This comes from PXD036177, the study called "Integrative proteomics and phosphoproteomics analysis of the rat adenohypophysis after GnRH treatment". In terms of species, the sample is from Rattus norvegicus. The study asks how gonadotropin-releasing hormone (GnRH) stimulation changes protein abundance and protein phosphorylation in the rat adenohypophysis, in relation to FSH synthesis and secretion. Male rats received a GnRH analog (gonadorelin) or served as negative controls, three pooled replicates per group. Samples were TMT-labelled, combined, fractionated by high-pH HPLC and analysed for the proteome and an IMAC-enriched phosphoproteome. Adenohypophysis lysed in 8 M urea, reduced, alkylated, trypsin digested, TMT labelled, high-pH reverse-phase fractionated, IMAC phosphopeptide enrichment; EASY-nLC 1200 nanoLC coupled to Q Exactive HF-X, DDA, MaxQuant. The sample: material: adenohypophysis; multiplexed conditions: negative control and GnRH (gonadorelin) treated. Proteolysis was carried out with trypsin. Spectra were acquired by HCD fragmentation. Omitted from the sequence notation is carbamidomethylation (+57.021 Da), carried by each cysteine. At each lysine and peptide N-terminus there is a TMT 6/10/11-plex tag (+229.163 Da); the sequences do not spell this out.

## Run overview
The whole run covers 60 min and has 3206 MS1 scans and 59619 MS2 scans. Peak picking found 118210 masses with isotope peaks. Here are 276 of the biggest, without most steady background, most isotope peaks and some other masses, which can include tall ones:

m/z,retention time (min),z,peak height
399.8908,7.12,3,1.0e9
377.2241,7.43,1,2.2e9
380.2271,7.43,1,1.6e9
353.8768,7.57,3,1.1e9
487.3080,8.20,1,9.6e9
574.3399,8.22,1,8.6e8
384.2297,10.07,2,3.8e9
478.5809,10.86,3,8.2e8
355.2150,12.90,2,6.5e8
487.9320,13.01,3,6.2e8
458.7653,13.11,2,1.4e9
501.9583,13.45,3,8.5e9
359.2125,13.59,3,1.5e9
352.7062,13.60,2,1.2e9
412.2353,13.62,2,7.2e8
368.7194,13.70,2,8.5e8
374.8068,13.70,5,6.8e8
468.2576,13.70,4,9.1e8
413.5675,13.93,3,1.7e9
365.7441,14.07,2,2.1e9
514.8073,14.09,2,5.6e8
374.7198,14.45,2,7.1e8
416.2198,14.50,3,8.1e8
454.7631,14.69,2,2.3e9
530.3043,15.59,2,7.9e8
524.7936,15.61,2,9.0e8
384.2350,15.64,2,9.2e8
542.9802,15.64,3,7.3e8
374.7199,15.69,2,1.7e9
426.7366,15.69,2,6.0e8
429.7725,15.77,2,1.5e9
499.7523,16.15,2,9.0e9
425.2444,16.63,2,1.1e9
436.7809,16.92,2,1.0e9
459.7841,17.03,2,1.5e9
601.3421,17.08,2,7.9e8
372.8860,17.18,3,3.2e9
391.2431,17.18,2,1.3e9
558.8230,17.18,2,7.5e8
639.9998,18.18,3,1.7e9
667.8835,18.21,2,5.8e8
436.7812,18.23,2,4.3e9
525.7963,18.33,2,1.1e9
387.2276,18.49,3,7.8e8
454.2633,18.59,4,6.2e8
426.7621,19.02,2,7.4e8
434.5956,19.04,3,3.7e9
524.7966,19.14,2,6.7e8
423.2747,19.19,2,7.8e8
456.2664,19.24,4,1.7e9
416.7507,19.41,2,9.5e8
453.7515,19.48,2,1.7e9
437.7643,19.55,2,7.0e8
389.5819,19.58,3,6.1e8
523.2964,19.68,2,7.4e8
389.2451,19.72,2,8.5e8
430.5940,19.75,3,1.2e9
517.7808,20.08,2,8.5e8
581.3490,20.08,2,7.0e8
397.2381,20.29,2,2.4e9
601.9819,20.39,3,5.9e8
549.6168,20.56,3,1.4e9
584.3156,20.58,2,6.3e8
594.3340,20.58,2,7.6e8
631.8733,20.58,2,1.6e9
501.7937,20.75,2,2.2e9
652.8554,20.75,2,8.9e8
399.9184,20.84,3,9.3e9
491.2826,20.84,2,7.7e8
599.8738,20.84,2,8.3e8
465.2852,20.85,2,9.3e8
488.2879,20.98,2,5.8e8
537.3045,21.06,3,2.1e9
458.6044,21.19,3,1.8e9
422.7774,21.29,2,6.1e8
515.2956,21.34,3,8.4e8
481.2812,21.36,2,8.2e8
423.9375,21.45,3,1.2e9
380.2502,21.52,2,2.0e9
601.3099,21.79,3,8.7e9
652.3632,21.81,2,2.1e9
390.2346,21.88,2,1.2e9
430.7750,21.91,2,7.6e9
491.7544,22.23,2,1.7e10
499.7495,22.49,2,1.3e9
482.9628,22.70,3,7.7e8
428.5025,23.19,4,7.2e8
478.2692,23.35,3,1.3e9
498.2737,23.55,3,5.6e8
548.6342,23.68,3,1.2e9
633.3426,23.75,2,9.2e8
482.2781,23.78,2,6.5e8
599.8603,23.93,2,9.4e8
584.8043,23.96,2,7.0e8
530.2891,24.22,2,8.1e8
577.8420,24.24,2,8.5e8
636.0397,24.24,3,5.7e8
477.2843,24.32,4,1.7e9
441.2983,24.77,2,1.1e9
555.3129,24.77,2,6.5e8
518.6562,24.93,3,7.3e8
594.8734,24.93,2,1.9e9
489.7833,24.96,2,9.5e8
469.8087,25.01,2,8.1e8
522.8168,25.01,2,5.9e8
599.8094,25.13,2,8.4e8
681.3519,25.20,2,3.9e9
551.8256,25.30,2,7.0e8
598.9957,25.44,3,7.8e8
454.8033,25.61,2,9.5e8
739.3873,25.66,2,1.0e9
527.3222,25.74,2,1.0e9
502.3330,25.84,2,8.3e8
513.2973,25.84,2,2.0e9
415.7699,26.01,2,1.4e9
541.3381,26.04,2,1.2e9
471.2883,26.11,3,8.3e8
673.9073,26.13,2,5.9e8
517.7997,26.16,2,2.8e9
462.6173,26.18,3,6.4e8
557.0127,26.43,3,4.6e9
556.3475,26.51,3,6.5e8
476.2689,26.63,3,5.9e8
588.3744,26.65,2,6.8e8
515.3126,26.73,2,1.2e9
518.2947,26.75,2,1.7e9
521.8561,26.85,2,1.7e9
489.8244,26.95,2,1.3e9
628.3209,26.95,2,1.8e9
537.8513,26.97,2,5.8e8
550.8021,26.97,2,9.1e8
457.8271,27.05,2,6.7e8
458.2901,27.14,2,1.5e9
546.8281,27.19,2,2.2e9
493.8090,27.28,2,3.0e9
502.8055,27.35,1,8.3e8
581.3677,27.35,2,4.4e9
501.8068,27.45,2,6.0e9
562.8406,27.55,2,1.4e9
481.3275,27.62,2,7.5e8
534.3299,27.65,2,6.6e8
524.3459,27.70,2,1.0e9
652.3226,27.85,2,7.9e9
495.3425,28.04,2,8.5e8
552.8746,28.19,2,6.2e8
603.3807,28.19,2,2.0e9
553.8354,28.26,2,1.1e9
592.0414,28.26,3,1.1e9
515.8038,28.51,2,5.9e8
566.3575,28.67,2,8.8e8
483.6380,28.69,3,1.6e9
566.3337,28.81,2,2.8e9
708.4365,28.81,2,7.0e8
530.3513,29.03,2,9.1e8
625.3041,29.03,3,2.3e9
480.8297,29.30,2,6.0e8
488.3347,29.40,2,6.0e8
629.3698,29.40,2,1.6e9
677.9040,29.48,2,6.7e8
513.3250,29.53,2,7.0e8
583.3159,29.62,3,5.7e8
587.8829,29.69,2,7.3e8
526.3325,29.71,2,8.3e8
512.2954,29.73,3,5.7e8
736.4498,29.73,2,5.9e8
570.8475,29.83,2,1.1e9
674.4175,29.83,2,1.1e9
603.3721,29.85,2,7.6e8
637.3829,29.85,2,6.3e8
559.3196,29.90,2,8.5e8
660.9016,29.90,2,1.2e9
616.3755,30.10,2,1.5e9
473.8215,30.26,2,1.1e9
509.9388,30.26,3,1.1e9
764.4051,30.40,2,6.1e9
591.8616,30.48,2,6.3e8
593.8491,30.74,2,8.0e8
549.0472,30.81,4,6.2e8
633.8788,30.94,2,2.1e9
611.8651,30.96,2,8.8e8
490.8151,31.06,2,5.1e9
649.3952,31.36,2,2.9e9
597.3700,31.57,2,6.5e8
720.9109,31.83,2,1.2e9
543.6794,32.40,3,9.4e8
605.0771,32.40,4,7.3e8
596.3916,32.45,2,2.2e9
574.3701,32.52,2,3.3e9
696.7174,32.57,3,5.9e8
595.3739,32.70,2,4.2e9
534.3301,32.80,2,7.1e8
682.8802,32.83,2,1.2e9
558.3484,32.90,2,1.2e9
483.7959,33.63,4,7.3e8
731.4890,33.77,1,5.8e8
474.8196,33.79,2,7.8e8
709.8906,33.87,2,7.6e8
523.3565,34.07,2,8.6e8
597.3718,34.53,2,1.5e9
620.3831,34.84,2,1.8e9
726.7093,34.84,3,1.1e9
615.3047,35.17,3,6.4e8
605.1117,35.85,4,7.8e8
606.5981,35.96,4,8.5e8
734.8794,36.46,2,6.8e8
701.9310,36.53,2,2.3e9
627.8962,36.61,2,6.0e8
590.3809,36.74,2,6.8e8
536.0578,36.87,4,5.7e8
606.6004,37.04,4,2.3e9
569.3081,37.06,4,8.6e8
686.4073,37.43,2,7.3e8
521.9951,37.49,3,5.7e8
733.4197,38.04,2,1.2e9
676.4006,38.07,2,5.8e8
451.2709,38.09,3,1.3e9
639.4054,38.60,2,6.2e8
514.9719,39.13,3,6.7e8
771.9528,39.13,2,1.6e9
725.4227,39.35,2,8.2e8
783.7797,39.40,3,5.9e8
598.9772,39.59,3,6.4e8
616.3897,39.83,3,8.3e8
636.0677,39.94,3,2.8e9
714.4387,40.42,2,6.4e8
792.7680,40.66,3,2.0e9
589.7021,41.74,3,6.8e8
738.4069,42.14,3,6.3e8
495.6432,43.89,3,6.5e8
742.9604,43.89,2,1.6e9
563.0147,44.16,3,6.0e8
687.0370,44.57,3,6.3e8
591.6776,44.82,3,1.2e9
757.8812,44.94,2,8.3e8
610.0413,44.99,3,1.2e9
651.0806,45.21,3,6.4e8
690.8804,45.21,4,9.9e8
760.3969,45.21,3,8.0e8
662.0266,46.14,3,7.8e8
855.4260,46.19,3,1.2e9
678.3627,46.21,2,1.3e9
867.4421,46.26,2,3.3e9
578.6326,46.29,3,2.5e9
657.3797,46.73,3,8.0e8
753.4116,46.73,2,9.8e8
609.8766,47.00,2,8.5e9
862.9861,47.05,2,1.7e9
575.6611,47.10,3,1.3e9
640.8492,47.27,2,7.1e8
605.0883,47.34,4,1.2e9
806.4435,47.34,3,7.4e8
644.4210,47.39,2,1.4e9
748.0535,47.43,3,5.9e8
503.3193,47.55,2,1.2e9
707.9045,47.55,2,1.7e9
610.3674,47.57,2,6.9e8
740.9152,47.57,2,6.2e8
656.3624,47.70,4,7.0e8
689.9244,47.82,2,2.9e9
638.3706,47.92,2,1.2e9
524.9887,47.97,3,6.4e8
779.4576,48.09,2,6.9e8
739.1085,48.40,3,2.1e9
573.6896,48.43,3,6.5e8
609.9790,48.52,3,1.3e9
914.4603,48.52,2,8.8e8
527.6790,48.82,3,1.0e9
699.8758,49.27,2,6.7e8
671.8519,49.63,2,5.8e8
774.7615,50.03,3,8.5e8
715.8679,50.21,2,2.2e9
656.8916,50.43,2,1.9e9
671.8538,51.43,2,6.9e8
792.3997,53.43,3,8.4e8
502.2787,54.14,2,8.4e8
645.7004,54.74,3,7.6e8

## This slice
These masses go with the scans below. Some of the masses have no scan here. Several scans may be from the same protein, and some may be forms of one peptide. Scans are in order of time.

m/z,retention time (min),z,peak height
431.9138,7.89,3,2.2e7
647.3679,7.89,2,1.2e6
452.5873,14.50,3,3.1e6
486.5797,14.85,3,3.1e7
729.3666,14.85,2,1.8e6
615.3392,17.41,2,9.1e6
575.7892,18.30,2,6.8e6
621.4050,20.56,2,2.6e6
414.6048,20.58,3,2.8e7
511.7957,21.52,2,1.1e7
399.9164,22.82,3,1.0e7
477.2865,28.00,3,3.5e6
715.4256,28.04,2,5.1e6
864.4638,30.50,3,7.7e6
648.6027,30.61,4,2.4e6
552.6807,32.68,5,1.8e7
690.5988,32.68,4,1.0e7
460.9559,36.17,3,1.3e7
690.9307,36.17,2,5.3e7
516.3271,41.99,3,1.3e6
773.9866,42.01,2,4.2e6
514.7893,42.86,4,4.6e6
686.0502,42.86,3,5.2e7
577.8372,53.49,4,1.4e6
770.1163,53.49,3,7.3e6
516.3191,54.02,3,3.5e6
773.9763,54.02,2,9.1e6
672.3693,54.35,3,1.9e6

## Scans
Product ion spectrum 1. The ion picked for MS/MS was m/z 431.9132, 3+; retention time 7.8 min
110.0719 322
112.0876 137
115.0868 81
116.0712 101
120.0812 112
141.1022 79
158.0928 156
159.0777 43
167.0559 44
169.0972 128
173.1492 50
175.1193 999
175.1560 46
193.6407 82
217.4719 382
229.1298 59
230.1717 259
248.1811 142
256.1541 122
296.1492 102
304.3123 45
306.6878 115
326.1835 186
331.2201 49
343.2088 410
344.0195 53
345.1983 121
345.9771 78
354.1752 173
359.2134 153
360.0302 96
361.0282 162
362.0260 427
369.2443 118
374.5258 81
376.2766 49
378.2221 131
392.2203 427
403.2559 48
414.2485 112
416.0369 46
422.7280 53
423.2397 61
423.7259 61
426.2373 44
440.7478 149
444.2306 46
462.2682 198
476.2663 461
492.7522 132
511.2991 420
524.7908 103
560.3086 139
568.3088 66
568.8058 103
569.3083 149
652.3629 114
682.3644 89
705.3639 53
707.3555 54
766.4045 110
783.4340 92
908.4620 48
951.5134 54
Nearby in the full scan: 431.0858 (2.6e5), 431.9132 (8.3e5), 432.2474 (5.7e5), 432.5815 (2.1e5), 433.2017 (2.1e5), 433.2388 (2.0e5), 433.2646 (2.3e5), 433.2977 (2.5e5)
Assignment: RPEGNPAPAR (confidence 99%)
From: Mannosidase, endo-alpha-like (Maneal, F1M1G2)
Assignments: 175.12 [y1], 343.21 [y3], 414.25 [y4], 511.30 [y5], 256.15 [y5++], 682.36 [y7], 908.46 [y9], 193.64 [b1++], 306.69 [b3++], 783.43 [b5], 392.22 [b5++], 440.75 [b6++], 951.51 [b7], 476.27 [b7++], 524.79 [b8++], 560.31 [b9++], 158.09 [y1-NH3], 229.13 [y2-NH3], 326.18 [y3-NH3], 652.36 [b4-NH3], 766.40 [b5-NH3], 426.24 [p-NH3+++], 141.10 [int. PA-CO], 169.10 [int. PA], 112.09 [imm. R-NH3], 230.17 [whole tag]

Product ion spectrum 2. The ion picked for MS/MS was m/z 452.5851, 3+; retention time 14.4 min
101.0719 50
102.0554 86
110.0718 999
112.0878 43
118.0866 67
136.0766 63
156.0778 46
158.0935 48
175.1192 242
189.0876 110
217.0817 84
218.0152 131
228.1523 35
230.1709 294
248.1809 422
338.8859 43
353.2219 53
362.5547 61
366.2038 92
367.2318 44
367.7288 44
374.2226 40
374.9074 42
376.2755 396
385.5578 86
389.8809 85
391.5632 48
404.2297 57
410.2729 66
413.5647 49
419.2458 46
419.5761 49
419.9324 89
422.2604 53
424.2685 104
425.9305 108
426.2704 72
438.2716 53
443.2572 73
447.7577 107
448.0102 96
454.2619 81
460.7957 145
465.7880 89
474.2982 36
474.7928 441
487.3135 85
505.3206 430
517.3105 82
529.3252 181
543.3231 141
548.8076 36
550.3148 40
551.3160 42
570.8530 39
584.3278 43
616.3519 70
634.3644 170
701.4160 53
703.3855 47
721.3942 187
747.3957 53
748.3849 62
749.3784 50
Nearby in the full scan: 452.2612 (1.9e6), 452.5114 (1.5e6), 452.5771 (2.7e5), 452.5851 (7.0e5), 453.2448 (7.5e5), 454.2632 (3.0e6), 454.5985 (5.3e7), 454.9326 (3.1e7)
Assignment: unidentified

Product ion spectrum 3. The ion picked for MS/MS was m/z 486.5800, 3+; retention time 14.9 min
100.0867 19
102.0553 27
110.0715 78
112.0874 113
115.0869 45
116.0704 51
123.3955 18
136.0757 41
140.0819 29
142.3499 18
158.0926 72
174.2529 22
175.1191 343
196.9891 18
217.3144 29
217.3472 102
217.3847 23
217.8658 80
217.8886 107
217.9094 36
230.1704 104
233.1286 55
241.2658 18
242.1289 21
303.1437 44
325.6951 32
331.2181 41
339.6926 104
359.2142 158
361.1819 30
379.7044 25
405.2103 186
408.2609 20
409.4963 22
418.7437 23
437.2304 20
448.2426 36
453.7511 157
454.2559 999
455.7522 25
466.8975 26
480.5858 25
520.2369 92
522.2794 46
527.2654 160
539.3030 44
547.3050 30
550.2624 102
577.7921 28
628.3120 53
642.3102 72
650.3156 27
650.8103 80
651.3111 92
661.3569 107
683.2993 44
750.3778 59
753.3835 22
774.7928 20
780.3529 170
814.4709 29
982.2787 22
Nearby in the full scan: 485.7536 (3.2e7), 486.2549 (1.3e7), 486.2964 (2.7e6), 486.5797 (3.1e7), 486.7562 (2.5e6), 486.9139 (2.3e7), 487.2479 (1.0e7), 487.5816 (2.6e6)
Assignment: EYRPYDTER (confidence 99%)
From: Intracellular hyaluronan-binding protein 4 (Habp4, A1L1K8)
Assignments: 175.12 [y1], 405.21 [y3], 520.24 [y4], 683.30 [y5], 780.35 [y6], 550.26 [y8++], 359.21 [b1], 522.28 [b2], 339.69 [b3++], 527.27 [b6++], 577.79 [b7++], 642.31 [b8++], 158.09 [y1-NH3], 661.36 [b3-NH3], 379.70 [b4-NH3++], 331.22 [a1], 102.06 [imm. E], 112.09 [imm. R-NH3], 136.08 [imm. Y], 230.17 [whole tag]

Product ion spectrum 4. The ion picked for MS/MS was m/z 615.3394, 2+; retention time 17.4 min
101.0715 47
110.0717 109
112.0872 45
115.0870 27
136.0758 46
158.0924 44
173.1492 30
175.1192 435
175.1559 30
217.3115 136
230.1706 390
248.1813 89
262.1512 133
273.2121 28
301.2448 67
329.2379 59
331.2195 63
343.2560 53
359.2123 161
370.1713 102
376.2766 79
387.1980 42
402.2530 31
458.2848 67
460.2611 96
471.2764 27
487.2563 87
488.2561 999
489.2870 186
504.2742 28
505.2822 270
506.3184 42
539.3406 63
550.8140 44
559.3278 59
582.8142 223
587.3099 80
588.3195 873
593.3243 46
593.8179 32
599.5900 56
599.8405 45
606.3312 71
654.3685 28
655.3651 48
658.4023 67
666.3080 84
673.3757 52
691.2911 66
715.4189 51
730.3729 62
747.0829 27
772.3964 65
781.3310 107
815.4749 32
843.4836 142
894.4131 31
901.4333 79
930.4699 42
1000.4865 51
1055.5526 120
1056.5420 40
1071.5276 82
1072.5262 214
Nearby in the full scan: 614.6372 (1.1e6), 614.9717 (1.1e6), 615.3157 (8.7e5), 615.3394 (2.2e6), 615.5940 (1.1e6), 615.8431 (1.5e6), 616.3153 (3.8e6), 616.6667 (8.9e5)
Assignment: VETVGQPDR (confidence 99%)
From: Cytokine receptor-like factor 3 (Crlf3, A0A8I6AEZ7)
Assignments: 175.12 [y1], 387.20 [y3], 772.40 [y7], 901.43 [y8], 329.24 [b1], 458.28 [b2], 559.33 [b3], 658.40 [b4], 715.42 [b5], 843.48 [b6], 1055.55 [b8], 158.09 [y1-NH3], 370.17 [y3-NH3], 301.24 [a1], 606.33 [p-H2O++], 101.07 [imm. Q], 112.09 [imm. R-NH3], 230.17 [whole tag]

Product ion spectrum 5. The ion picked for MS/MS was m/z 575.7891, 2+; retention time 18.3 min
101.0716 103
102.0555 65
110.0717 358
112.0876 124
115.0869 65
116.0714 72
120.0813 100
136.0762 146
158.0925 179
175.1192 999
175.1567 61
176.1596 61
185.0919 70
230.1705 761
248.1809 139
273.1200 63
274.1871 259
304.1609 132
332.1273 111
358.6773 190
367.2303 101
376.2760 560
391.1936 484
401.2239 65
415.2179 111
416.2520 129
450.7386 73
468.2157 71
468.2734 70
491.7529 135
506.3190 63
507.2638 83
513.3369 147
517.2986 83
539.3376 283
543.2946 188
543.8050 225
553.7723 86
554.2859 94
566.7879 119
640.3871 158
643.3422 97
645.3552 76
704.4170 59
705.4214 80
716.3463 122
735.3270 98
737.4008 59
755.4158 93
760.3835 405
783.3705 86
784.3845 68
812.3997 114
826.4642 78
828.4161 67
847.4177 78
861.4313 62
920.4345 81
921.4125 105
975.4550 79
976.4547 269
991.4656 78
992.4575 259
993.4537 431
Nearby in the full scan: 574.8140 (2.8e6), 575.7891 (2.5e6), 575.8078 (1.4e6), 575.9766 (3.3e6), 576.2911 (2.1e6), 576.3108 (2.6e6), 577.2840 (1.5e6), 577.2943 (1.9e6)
Assignment: WTQDTDR (confidence 95%)
From: Beta-glucuronidase (Gusb, P06760)
Assignments: 175.12 [y1], 391.19 [y3], 735.33 [y6], 416.25 [b1], 517.30 [b2], 645.36 [b3], 760.38 [b4], 861.43 [b5], 976.45 [b6], 158.09 [y1-NH3], 273.12 [y2-NH3], 566.79 [p-H2O++], 101.07 [imm. Q], 112.09 [imm. R-NH3], 230.17 [whole tag]

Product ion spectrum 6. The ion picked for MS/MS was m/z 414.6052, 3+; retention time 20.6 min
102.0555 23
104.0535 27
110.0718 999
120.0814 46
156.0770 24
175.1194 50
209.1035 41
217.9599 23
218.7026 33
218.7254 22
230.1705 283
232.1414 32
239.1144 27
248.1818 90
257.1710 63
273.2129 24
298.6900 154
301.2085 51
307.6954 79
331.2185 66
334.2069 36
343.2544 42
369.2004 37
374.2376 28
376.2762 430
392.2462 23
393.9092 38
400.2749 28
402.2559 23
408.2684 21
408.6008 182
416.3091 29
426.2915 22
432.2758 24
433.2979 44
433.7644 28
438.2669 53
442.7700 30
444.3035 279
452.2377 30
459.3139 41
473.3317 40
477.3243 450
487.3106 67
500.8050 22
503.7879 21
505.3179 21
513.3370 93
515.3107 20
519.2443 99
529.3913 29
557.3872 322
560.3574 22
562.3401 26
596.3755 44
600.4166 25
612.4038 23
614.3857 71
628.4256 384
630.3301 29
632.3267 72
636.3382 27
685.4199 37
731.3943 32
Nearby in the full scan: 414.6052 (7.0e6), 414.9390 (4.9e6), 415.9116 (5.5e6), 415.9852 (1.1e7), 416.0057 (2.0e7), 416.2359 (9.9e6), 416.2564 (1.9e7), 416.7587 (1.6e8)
Assignment: TLIAHTK (confidence 99%)
From: Beta-glucuronidase (Gusb, P06760)
Assignments: 376.28 [y1], 477.32 [y2], 614.39 [y3], 307.70 [y3++], 685.42 [y4], 331.22 [b1], 444.30 [b2], 557.39 [b3], 628.43 [b4], 433.76 [b6++], 459.31 [y2-H2O], 596.38 [y3-H2O], 298.69 [y3-H2O++], 334.21 [y4-H2O++], 426.29 [b2-H2O], 374.24 [b5-H2O++], 416.31 [a2], 529.39 [a3], 408.60 [p-H2O+++], 209.10 [int. AH], 239.11 [int. HT], 110.07 [imm. H], 230.17 [whole tag]

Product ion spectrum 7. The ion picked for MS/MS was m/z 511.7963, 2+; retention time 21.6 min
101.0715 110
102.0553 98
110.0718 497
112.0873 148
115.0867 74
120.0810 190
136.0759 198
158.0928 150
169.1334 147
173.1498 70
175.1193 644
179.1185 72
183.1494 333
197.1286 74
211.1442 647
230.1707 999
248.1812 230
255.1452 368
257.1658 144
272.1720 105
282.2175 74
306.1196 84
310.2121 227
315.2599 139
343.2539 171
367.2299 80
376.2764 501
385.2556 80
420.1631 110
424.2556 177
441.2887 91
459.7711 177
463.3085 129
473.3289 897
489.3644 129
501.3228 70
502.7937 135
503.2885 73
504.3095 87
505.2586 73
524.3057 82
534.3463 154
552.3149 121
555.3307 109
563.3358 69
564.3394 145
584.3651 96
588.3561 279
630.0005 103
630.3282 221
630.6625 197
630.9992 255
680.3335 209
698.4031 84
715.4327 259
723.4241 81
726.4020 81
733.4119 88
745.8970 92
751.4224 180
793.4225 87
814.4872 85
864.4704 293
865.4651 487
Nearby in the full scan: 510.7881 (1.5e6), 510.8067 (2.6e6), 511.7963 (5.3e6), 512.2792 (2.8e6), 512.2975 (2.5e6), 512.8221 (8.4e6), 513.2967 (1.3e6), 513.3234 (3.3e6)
Assignment: ISASYPR (confidence 95%)
From: Mannosidase, endo-alpha-like (Maneal, F1M1G2)
Assignments: 175.12 [y1], 272.17 [y2], 680.33 [y6], 343.25 [b1], 501.32 [b3], 588.36 [b4], 751.42 [b5], 158.09 [y1-NH3], 255.15 [y2-NH3], 733.41 [b5-H2O], 315.26 [a1], 473.33 [a3], 723.42 [a5], 502.79 [p-H2O++], 503.29 [p-NH3++], 112.09 [imm. R-NH3], 136.08 [imm. Y], 230.17 [whole tag]

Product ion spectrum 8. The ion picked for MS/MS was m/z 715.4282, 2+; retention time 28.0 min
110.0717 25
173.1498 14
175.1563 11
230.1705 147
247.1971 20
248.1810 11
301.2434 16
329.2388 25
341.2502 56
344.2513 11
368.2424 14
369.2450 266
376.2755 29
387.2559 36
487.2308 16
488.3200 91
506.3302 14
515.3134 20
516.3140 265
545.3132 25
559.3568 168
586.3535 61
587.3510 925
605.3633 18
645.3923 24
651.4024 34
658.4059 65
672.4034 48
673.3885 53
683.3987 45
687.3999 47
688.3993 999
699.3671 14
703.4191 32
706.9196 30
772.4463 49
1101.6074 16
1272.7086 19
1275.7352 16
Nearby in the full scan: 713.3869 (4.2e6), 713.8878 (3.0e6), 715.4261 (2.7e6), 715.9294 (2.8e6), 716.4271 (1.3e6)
Assignment: VSELNPNAK (confidence 90%)
From: La ribonucleoprotein 4B (Larp4b, A0A8I6AUI4)
Assignments: 376.28 [y1], 1101.61 [y8], 329.24 [b1], 545.31 [b3], 658.41 [b4], 772.45 [b5], 301.24 [a1], 706.92 [p-NH3++], 230.17 [whole tag]

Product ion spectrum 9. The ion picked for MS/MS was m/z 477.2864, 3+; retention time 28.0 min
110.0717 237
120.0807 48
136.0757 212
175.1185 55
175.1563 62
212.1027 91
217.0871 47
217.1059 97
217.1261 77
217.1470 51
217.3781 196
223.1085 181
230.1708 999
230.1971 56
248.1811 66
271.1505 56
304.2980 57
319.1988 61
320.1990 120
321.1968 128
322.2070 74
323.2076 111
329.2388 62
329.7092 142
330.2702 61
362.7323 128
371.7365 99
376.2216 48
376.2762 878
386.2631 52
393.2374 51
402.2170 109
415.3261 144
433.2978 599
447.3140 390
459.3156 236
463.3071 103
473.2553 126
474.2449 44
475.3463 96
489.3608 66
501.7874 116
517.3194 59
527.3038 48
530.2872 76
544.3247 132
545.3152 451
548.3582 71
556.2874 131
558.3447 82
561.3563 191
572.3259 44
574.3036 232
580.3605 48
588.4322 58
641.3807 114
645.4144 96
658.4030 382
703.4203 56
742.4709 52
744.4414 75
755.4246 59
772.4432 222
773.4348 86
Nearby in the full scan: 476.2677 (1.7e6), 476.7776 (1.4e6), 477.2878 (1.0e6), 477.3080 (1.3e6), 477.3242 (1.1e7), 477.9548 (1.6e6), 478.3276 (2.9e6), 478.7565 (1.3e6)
Same neutral mass as scan 8, at another charge and at about the same time. Shared peaks include scan 8's b1, b3, b4, b5 and y1.
Assignment: VSELNPNAK (confidence 99%)
From: La ribonucleoprotein 4B (Larp4b, A0A8I6AUI4)
Assignments: 376.28 [y1], 447.31 [y2], 561.36 [y3], 329.71 [y4++], 329.24 [b1], 545.32 [b3], 658.40 [b4], 772.44 [b5], 641.38 [y4-NH3], 321.20 [y4-NH3++], 527.30 [b3-H2O], 517.32 [a3], 230.17 [whole tag]

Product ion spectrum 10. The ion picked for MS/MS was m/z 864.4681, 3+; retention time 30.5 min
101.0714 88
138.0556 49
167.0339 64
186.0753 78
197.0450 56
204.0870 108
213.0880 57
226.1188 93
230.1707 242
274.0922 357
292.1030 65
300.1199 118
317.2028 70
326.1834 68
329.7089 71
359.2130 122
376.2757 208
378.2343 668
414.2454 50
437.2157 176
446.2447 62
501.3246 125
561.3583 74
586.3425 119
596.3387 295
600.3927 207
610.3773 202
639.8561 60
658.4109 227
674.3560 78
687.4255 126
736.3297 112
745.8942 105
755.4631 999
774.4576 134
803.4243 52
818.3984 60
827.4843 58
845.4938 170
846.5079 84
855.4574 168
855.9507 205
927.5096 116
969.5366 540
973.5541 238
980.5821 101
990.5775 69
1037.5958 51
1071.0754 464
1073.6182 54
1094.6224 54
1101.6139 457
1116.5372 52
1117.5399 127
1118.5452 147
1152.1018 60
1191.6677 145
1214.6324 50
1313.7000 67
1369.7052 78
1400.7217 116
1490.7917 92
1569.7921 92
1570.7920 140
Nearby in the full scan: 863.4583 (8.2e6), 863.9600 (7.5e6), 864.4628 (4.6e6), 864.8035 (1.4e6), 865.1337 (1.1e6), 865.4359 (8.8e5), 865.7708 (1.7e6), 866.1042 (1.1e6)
Assignment: SLAVSSAQQPDSPGGPQPPGQK (confidence 99%)
From: Intracellular hyaluronan-binding protein 4 (Habp4, A1L1K8)
Assignments: 376.28 [y1], 561.36 [y3], 658.41 [y4], 329.71 [y4++], 755.46 [y5], 378.23 [y5++], 980.58 [y7], 1037.60 [y8], 1094.62 [y9], 1191.67 [y10], 596.34 [y10++], 639.86 [y11++], 1490.79 [y13], 745.89 [y13++], 317.20 [b1], 501.32 [b3], 600.39 [b4], 687.43 [b5], 774.46 [b6], 845.49 [b7], 973.55 [b8], 1101.61 [b9], 1313.70 [b11], 1400.72 [b12], 827.48 [b7-H2O], 1073.62 [a9], 213.09 [int. PD], 226.12 [int. QP], 300.12 [int. PDS], 437.22 [int. PGGPQ], 101.07 [imm. Q], 230.17 [whole tag]

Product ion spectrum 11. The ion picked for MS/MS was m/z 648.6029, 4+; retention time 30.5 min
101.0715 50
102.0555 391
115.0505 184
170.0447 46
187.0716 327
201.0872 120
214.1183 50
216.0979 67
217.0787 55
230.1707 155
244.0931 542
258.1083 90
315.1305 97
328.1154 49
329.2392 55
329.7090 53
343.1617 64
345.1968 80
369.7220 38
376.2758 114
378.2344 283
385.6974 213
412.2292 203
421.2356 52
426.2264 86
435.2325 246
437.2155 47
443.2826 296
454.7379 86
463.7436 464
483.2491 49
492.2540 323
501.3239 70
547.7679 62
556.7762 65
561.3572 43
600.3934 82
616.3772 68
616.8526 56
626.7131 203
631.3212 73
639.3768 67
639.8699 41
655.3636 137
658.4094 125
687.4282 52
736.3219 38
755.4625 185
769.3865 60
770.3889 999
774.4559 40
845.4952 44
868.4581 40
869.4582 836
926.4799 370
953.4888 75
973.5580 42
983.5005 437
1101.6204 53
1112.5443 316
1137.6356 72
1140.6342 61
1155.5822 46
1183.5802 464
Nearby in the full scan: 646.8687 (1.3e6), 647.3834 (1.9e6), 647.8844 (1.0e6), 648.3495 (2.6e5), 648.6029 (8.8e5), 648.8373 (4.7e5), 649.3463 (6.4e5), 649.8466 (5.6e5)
The same neutral mass as scan 10, at another charge and at about the same time. Recurring here: scan 10's b8, b9, y1, y3, y4, y4++, y5 and y5++.
Assignment: SLAVSSAQQPDSPGGPQPPGQK (confidence 90%)
From: Intracellular hyaluronan-binding protein 4 (Habp4, A1L1K8)
Assignments: 376.28 [y1], 561.36 [y3], 658.41 [y4], 329.71 [y4++], 755.46 [y5], 378.23 [y5++], 501.32 [b3], 600.39 [b4], 687.43 [b5], 774.46 [b6], 845.50 [b7], 973.56 [b8], 1101.62 [b9], 369.72 [y5-NH3++], 101.07 [imm. Q], 230.17 [whole tag]

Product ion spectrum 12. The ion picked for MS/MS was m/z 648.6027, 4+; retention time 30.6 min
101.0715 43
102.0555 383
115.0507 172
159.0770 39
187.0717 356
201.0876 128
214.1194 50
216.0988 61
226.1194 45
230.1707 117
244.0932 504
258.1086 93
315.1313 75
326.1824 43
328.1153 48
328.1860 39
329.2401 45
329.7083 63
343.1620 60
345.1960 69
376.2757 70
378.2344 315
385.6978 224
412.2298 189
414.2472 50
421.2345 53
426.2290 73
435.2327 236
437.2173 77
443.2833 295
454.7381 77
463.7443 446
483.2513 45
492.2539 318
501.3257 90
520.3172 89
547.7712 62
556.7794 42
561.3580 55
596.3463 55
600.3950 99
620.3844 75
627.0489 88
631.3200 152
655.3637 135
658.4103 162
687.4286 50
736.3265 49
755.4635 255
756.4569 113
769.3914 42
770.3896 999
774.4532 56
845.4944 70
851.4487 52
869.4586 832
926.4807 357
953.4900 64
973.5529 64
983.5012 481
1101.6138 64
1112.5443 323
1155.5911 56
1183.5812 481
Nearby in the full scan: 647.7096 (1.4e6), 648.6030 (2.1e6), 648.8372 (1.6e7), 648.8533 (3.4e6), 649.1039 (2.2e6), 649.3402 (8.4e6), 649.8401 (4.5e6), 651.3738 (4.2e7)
Same neutral mass as scan 10, in a different charge state and at about the same time. Shared peaks include that scan's b9, y1, y3, y4, y4++, y5, y5++ and y10++.
Assignment: SLAVSSAQQPDSPGGPQPPGQK (confidence 99%)
From: Intracellular hyaluronan-binding protein 4 (Habp4, A1L1K8)
Assignments: 376.28 [y1], 561.36 [y3], 658.41 [y4], 329.71 [y4++], 755.46 [y5], 378.23 [y5++], 596.35 [y10++], 501.33 [b3], 600.40 [b4], 687.43 [b5], 774.45 [b6], 845.49 [b7], 973.55 [b8], 1101.61 [b9], 756.46 [b6-H2O], 101.07 [imm. Q], 230.17 [whole tag]

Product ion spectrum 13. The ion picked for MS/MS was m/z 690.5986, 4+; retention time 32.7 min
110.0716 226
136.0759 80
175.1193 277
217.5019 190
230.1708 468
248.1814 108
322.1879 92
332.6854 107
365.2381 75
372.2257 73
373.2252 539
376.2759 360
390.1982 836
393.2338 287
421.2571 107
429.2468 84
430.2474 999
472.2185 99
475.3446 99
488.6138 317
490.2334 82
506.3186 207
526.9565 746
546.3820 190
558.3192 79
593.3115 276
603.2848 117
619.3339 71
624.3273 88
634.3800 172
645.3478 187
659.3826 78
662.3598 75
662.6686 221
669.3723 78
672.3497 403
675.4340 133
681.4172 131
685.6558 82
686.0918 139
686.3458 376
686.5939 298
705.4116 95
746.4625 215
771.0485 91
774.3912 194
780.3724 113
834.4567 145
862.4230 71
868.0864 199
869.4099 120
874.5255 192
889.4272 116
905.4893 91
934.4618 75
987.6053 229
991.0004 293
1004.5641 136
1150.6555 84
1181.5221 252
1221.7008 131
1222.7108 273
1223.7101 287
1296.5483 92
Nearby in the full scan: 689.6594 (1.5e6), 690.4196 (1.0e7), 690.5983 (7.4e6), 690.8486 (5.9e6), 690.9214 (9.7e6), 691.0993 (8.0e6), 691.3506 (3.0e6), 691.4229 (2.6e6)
Assignment: YRDDIVKDDYEDESHVFR (confidence 99%)
From: Intracellular hyaluronan-binding protein 4 (Habp4, A1L1K8)
Assignments: 175.12 [y1], 322.19 [y2], 421.26 [y3], 558.32 [y4], 645.35 [y5], 774.39 [y6], 1181.52 [y9], 1296.55 [y10], 934.46 [y13++], 991.00 [y14++], 393.23 [b1], 332.69 [b3++], 390.20 [b4++], 488.61 [b8+++], 526.96 [b9+++], 624.33 [b11+++], 662.67 [b12+++], 780.37 [b15+++], 862.42 [b17+++], 365.24 [a1], 686.09 [p-H2O++++], 686.35 [p-NH3++++], 110.07 [imm. H], 136.08 [imm. Y], 230.17 [whole tag], 686.59 [p-NH3++++ 13C]
Apparently also in the isolation window: YLQAEAVK/2 at m/z 690.42, with 376.28 [y1], 475.34 [y2], 506.32 [b2], 546.38 [y3], 634.38 [b3], 705.41 [b4], 746.46 [y5], 834.46 [b5], 874.53 [y6], 905.49 [b6], 987.61 [y7], 1004.56 [b7]

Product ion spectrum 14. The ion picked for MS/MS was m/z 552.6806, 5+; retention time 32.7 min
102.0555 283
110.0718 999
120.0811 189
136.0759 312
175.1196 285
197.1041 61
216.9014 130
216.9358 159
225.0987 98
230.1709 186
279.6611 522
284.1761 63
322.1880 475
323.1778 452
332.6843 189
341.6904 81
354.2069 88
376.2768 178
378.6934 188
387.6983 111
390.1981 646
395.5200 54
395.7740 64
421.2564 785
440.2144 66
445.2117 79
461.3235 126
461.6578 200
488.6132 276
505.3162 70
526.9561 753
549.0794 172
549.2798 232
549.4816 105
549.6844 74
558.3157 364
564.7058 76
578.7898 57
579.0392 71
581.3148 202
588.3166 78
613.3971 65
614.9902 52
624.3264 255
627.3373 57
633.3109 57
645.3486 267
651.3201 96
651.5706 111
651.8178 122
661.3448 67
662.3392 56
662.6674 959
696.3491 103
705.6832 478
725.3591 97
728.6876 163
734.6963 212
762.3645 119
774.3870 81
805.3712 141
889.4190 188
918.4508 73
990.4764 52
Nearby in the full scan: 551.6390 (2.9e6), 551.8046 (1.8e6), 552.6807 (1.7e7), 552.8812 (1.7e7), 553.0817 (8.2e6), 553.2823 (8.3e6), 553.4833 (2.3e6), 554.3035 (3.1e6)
Same neutral mass as scan 13, at another charge and at about the same time. Shared peaks include that scan's b11+++, b12+++, y1, y2, y3, y4, y5 and y6.
Assignment: YRDDIVKDDYEDESHVFR (confidence 99%)
From: Intracellular hyaluronan-binding protein 4 (Habp4, A1L1K8)
Assignments: 175.12 [y1], 322.19 [y2], 421.26 [y3], 558.32 [y4], 279.66 [y4++], 645.35 [y5], 323.18 [y5++], 774.39 [y6], 387.70 [y6++], 889.42 [y7], 445.21 [y7++], 332.68 [b3++], 390.20 [b4++], 488.61 [b8+++], 526.96 [b9+++], 581.31 [b10+++], 624.33 [b11+++], 662.67 [b12+++], 705.68 [b13+++], 734.70 [b14+++], 627.34 [y5-H2O], 378.69 [y6-H2O++], 762.36 [b4-NH3], 549.08 [p-H2O^5], 549.28 [p-NH3^5], 197.10 [int. SH-CO], 225.10 [int. SH], 588.32 [int. KDD], 102.06 [imm. E], 110.07 [imm. H], 120.08 [imm. F], 136.08 [imm. Y], 230.17 [whole tag], 549.48 [p-NH3^5 13C], 549.68 [p-NH3^5 13C2]

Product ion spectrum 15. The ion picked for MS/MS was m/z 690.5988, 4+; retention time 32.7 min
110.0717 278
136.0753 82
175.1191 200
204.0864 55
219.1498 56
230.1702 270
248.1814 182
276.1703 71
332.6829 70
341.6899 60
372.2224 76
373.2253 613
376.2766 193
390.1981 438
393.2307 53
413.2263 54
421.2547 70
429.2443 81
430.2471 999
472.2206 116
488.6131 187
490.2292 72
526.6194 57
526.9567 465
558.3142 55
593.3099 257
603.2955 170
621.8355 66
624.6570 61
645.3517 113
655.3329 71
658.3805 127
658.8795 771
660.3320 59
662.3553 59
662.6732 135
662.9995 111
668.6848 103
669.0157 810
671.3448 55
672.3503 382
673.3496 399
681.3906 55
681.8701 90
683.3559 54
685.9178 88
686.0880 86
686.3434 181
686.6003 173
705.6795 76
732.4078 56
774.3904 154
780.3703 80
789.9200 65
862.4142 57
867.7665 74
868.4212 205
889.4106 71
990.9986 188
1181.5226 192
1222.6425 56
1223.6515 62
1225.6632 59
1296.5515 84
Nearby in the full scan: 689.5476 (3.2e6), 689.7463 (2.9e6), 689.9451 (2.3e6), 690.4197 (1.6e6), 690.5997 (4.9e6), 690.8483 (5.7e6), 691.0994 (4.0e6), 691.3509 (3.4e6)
The same neutral mass as scan 14, at another charge and at about the same time. Recurring here: scan 14's b12+++, b13+++, y1, y3, y4, y5, y6 and y7.
Assignment: YRDDIVKDDYEDESHVFR (confidence 99%)
From: Intracellular hyaluronan-binding protein 4 (Habp4, A1L1K8)
Assignments: 175.12 [y1], 421.25 [y3], 558.31 [y4], 645.35 [y5], 774.39 [y6], 889.41 [y7], 1181.52 [y9], 1296.55 [y10], 991.00 [y14++], 393.23 [b1], 332.68 [b3++], 390.20 [b4++], 732.41 [b8++], 488.61 [b8+++], 789.92 [b9++], 526.96 [b9+++], 662.67 [b12+++], 705.68 [b13+++], 780.37 [b15+++], 862.41 [b17+++], 686.09 [p-H2O++++], 686.34 [p-NH3++++], 110.07 [imm. H], 136.08 [imm. Y], 230.17 [whole tag], 686.60 [p-NH3++++ 13C]

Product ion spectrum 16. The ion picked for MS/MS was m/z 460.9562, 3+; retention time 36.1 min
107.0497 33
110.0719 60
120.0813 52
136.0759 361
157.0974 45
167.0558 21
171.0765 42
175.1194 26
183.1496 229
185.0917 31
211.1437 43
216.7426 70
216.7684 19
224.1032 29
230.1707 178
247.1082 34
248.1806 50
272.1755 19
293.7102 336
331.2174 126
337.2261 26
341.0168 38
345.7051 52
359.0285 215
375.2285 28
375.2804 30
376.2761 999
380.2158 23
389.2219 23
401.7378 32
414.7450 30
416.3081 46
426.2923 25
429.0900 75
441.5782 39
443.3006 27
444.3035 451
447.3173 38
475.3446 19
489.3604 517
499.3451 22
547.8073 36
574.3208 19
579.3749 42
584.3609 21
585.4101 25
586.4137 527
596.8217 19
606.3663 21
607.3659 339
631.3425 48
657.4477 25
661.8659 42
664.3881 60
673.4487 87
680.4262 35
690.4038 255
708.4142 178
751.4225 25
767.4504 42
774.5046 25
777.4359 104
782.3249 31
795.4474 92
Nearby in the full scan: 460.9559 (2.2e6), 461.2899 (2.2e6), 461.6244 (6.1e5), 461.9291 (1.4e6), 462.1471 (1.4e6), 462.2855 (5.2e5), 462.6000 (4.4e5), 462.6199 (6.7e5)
Assignment: TIYTSPIK (confidence 99%)
From: SKI2 subunit of superkiller complex (Skic2, A0ABK0KVJ4)
Assignments: 376.28 [y1], 489.36 [y2], 586.41 [y3], 293.71 [y3++], 673.45 [y4], 337.23 [y4++], 331.22 [b1], 444.30 [b2], 607.37 [b3], 708.41 [b4], 795.45 [b5], 426.29 [b2-H2O], 690.40 [b4-H2O], 777.44 [b5-H2O], 416.31 [a2], 579.37 [a3], 767.45 [a5], 157.10 [int. SP-CO], 183.15 [int. PI-CO], 185.09 [int. SP], 211.14 [int. PI], 136.08 [imm. Y], 230.17 [whole tag]

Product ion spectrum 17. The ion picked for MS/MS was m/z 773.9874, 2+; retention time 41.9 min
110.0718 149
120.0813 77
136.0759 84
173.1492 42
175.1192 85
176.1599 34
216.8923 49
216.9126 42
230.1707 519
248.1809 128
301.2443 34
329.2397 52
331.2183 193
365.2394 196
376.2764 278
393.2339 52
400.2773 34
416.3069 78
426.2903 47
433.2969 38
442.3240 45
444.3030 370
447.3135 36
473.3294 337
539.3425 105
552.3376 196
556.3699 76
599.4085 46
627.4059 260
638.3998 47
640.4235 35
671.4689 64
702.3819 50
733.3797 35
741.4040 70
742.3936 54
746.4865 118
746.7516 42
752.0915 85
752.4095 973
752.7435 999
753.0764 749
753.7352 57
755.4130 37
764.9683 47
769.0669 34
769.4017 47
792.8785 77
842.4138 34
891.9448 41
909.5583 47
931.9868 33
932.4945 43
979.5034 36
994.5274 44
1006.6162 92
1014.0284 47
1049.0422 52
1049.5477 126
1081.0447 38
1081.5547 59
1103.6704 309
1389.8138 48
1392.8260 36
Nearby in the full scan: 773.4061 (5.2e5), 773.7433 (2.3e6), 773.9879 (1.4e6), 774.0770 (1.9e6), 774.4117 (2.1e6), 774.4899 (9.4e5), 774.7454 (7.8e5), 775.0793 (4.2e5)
Assignment: TLPPGTIVYK (confidence 99%)
From: Beta-glucuronidase (Gusb, P06760)
Assignments: 376.28 [y1], 539.34 [y2], 1006.62 [y7], 1103.67 [y8], 552.34 [y8++], 331.22 [b1], 444.30 [b2], 909.56 [b7], 426.29 [b2-H2O], 416.31 [a2], 136.08 [imm. Y], 230.17 [whole tag]

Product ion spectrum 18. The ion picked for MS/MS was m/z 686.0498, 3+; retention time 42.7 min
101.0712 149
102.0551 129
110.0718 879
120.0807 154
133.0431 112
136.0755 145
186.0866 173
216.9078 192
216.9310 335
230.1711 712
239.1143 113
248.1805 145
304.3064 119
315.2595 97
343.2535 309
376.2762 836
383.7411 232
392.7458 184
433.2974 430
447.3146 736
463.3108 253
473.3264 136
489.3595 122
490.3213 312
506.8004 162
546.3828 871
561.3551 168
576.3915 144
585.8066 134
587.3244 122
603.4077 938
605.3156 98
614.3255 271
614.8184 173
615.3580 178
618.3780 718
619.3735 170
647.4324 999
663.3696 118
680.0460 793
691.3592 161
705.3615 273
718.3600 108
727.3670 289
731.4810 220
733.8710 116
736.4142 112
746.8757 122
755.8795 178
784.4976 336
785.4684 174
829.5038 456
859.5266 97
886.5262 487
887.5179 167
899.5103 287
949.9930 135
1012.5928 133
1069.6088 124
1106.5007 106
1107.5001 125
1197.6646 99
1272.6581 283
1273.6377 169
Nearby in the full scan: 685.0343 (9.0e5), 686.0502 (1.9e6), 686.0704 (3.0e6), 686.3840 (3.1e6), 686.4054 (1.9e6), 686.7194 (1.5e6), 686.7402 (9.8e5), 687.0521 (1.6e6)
Assignment: LFLPEGPCEHTVAK (confidence 99%)
From: SKI2 subunit of superkiller complex (Skic2, A0ABK0KVJ4)
Assignments: 376.28 [y1], 447.31 [y2], 546.38 [y3], 647.43 [y4], 784.50 [y5], 392.75 [y5++], 585.81 [y8++], 614.33 [y9++], 727.37 [y11++], 343.25 [b1], 490.32 [b2], 603.41 [b3], 829.50 [b5], 886.53 [b6], 1272.66 [b9], 705.36 [b10++], 755.88 [b11++], 383.74 [y5-H2O++], 605.32 [y9-H2O++], 718.36 [y11-H2O++], 746.88 [b11-H2O++], 315.26 [a1], 680.05 [p-H2O+++], 239.11 [int. HT], 102.06 [imm. E], 110.07 [imm. H], 120.08 [imm. F], 133.04 [imm. C(cam)], 230.17 [whole tag]
Apparently also in the isolation window: AVQSIGNLGQQLGQGK/3 at m/z 686.07, with 433.30 [y2], 561.36 [y3], 618.38 [y4], 785.47 [b6], 859.53 [y6], 899.51 [b7]

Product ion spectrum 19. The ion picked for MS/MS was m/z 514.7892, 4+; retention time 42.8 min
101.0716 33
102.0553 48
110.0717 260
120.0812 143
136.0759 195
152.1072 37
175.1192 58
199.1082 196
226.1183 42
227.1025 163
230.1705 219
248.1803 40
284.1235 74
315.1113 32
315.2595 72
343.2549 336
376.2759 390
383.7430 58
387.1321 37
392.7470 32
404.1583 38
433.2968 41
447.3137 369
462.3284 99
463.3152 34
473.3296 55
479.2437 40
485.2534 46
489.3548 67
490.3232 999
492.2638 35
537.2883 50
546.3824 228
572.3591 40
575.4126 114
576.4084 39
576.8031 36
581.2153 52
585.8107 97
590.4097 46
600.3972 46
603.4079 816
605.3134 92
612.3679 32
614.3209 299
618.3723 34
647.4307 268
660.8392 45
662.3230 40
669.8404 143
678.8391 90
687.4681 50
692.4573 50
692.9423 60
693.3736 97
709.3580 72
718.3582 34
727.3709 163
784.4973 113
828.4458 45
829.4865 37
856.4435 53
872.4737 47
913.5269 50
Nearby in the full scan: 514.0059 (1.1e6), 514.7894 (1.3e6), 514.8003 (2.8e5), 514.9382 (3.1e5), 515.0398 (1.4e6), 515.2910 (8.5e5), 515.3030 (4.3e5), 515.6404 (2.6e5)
The same neutral mass as scan 18, at another charge and at about the same time. The peaks in common include scan 18's y2, y3, y4, y5, y5++, y8++, y9++ and y11++.
Assignment: LFLPEGPCEHTVAK (confidence 99%)
From: SKI2 subunit of superkiller complex (Skic2, A0ABK0KVJ4)
Assignments: 376.28 [y1], 447.31 [y2], 546.38 [y3], 647.43 [y4], 784.50 [y5], 392.75 [y5++], 913.53 [y6], 537.29 [y7++], 585.81 [y8++], 614.32 [y9++], 678.84 [y10++], 727.37 [y11++], 485.25 [y11+++], 343.25 [b1], 490.32 [b2], 603.41 [b3], 383.74 [y5-H2O++], 576.80 [y8-H2O++], 605.31 [y9-H2O++], 669.84 [y10-H2O++], 718.36 [y11-H2O++], 315.26 [a1], 462.33 [a2], 575.41 [a3], 199.11 [int. PE-CO], 227.10 [int. PE], 284.12 [int. PEG], 315.11 [int. GPC], 387.13 [int. PCE], 102.06 [imm. E], 110.07 [imm. H], 120.08 [imm. F], 230.17 [whole tag]

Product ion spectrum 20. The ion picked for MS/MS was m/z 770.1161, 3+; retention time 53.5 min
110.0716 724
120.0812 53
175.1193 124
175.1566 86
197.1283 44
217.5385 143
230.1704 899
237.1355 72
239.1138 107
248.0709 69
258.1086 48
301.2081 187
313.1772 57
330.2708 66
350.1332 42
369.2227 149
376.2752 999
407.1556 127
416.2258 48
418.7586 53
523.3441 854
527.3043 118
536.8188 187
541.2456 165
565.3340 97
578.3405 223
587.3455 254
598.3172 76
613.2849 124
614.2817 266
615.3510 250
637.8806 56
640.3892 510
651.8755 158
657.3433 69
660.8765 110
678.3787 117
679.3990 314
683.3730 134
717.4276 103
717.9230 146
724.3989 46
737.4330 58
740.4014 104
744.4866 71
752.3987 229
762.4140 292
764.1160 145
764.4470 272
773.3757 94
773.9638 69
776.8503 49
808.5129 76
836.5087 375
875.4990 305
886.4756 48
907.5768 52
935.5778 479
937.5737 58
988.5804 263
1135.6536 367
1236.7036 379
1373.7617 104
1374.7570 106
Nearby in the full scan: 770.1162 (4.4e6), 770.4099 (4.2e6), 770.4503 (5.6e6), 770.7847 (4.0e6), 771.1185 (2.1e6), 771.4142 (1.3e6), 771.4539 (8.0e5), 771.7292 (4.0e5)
Assignment: APELPVVHTFLLFPTIER (confidence 99%)
From: Lipid droplet-associated hydrolase (Ldah, Q5HZX7)
Assignments: 175.12 [y1], 615.35 [y5], 762.41 [y6], 875.50 [y7], 988.58 [y8], 1135.65 [y9], 1236.70 [y10], 1373.76 [y11], 301.21 [b1], 527.30 [b3], 640.39 [b4], 737.43 [b5], 836.51 [b6], 935.58 [b7], 536.82 [b8++], 587.35 [b9++], 660.88 [b10++], 717.43 [b11++], 773.96 [b12++], 598.32 [y5-NH3], 678.38 [y11-H2O++], 578.34 [b9-H2O++], 651.88 [b10-H2O++], 808.51 [a6], 907.58 [a7], 764.12 [p-H2O+++], 764.45 [p-NH3+++], 197.13 [int. PV], 237.14 [int. VH], 239.11 [int. HT], 110.07 [imm. H], 120.08 [imm. F], 230.17 [whole tag], 717.92 [b11++ 13C], 1374.76 [y11 13C]

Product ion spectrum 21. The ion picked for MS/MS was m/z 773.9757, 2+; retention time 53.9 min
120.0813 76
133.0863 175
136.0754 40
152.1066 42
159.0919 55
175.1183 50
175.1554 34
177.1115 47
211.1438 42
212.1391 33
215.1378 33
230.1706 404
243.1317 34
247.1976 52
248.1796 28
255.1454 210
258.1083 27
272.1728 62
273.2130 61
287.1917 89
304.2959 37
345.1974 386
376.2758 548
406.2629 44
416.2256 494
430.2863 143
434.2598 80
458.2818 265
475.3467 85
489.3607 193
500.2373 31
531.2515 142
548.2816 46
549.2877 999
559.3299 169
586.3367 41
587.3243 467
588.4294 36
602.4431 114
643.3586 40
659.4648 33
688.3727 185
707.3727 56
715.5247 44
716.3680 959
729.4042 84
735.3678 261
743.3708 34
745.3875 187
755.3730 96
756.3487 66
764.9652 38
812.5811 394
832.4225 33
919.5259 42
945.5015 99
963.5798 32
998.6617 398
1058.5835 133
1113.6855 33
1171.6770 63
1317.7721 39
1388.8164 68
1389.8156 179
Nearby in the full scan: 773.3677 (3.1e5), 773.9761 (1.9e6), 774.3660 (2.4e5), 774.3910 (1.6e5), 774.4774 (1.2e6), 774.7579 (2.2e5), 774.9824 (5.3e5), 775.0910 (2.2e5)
Assignment: GFDWPLLIK (confidence 99%)
From: Beta-glucuronidase (Gusb, P06760)
Assignments: 376.28 [y1], 489.36 [y2], 602.44 [y3], 715.52 [y4], 812.58 [y5], 998.66 [y6], 1113.69 [y7], 287.19 [b1], 434.26 [b2], 549.29 [b3], 735.37 [b4], 832.42 [b5], 945.50 [b6], 1058.58 [b7], 1171.68 [b8], 406.26 [a2], 707.37 [a4], 764.97 [p-H2O++], 120.08 [imm. F], 159.09 [imm. W], 230.17 [whole tag]

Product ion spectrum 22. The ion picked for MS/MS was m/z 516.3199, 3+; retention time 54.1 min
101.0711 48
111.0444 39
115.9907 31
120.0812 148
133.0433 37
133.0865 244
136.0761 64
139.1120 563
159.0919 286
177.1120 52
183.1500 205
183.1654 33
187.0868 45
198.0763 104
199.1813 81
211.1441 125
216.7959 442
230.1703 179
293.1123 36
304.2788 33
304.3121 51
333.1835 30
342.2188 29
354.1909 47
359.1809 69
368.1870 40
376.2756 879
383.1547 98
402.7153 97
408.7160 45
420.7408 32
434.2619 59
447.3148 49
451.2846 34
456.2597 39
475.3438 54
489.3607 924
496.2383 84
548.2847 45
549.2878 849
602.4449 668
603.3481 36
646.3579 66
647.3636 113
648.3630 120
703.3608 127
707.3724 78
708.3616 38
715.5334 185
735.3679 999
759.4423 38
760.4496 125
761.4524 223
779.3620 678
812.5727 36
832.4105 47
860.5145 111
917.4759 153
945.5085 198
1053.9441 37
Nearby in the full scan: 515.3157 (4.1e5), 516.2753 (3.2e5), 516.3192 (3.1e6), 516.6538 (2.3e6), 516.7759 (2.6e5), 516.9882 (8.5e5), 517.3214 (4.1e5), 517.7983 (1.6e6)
Same neutral mass as scan 21, at another charge and at about the same time. The peaks in common include scan 21's b4, b5, b6, y1, y2, y3, y4 and y5.
Assignment: GFDWPLLIK (confidence 99%)
From: Beta-glucuronidase (Gusb, P06760)
Assignments: 376.28 [y1], 489.36 [y2], 602.44 [y3], 715.53 [y4], 812.57 [y5], 434.26 [b2], 549.29 [b3], 735.37 [b4], 832.41 [b5], 945.51 [b6], 707.37 [a4], 183.15 [int. PL-CO], 211.14 [int. PL], 120.08 [imm. F], 159.09 [imm. W], 230.17 [whole tag]

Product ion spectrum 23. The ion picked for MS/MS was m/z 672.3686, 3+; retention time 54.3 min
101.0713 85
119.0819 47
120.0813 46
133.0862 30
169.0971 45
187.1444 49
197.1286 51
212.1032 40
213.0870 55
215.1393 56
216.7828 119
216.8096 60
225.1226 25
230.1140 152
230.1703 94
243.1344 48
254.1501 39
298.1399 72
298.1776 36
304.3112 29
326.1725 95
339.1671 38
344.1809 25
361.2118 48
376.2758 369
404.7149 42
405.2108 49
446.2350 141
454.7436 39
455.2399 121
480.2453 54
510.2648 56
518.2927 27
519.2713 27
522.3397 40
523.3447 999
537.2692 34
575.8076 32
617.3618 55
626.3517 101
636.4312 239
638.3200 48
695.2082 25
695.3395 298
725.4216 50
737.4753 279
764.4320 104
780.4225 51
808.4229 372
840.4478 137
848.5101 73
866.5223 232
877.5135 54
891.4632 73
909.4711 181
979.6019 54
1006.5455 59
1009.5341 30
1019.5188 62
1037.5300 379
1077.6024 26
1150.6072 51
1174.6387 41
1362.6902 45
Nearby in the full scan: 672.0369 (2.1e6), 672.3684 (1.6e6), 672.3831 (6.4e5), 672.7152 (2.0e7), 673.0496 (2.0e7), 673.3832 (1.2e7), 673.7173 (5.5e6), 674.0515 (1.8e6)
Assignment: MPPAVDPAELFVLTER with an M+1 precursor (confidence 90%)
From: Small ribosomal subunit protein mS26 (Mrps26, Q9EPJ3)
Assignments: 405.21 [y3], 518.29 [y4], 617.36 [y5], 764.43 [y6], 877.51 [y7], 1006.55 [y8], 1077.60 [y9], 1174.64 [y10], 361.21 [b1], 626.35 [b4], 725.42 [b5], 840.45 [b6], 120.08 [imm. F], 230.17 [whole tag]

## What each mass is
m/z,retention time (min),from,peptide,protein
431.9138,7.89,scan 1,RPEGNPAPAR,Maneal
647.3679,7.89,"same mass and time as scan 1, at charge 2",RPEGNPAPAR,Maneal
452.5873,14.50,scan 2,not assigned,-
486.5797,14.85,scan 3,EYRPYDTER,Habp4
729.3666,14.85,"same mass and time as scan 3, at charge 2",EYRPYDTER,Habp4
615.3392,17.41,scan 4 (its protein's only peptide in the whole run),VETVGQPDR,Crlf3 (rests on one peptide)
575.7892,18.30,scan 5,WTQDTDR,Gusb
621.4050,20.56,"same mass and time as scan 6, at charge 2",TLIAHTK,Gusb
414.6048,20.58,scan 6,TLIAHTK,Gusb
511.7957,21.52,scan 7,ISASYPR,Maneal
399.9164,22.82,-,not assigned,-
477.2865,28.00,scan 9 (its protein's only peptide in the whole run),VSELNPNAK,Larp4b (rests on one peptide)
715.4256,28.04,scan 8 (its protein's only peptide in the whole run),VSELNPNAK,Larp4b (rests on one peptide)
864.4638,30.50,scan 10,SLAVSSAQQPDSPGGPQPPGQK,Habp4
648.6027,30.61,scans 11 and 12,SLAVSSAQQPDSPGGPQPPGQK,Habp4
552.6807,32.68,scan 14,YRDDIVKDDYEDESHVFR,Habp4
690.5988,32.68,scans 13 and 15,YRDDIVKDDYEDESHVFR,Habp4
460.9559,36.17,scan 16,TIYTSPIK,Skic2
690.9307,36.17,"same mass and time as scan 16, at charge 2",TIYTSPIK,Skic2
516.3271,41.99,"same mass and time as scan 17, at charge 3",TLPPGTIVYK,Gusb
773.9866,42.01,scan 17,TLPPGTIVYK,Gusb
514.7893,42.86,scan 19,LFLPEGPCEHTVAK,Skic2
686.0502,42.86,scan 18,LFLPEGPCEHTVAK,Skic2
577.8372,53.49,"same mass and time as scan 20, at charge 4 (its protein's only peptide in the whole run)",APELPVVHTFLLFPTIER,Ldah (rests on one peptide)
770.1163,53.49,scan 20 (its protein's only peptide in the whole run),APELPVVHTFLLFPTIER,Ldah (rests on one peptide)
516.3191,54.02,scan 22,GFDWPLLIK,Gusb
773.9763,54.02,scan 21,GFDWPLLIK,Gusb
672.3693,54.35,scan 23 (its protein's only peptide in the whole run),MPPAVDPAELFVLTER with an M+1 precursor,Mrps26 (rests on one peptide)

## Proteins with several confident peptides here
- Scans 1 and 7: 2 peptides of Mannosidase, endo-alpha-like (Maneal, F1M1G2). These scans cover residues 50-59 and 132-138 of its 493 residues.
- Scans 3, 10, 11, 12, 13, 14 and 15: 3 peptides of Intracellular hyaluronan-binding protein 4 (Habp4, A1L1K8). These scans cover residues 97-118, 149-157 and 328-345 of its 411 residues.
- Scans 5, 6, 17, 21 and 22: 4 peptides of Beta-glucuronidase (Gusb, P06760). These scans cover residues 111-117, 179-188, 356-364 and 461-467 of its 648 residues.
- Scans 16, 18 and 19: 2 peptides of SKI2 subunit of superkiller complex (Skic2, A0ABK0KVJ4). These scans cover residues 353-360 and 904-917 of its 1244 residues.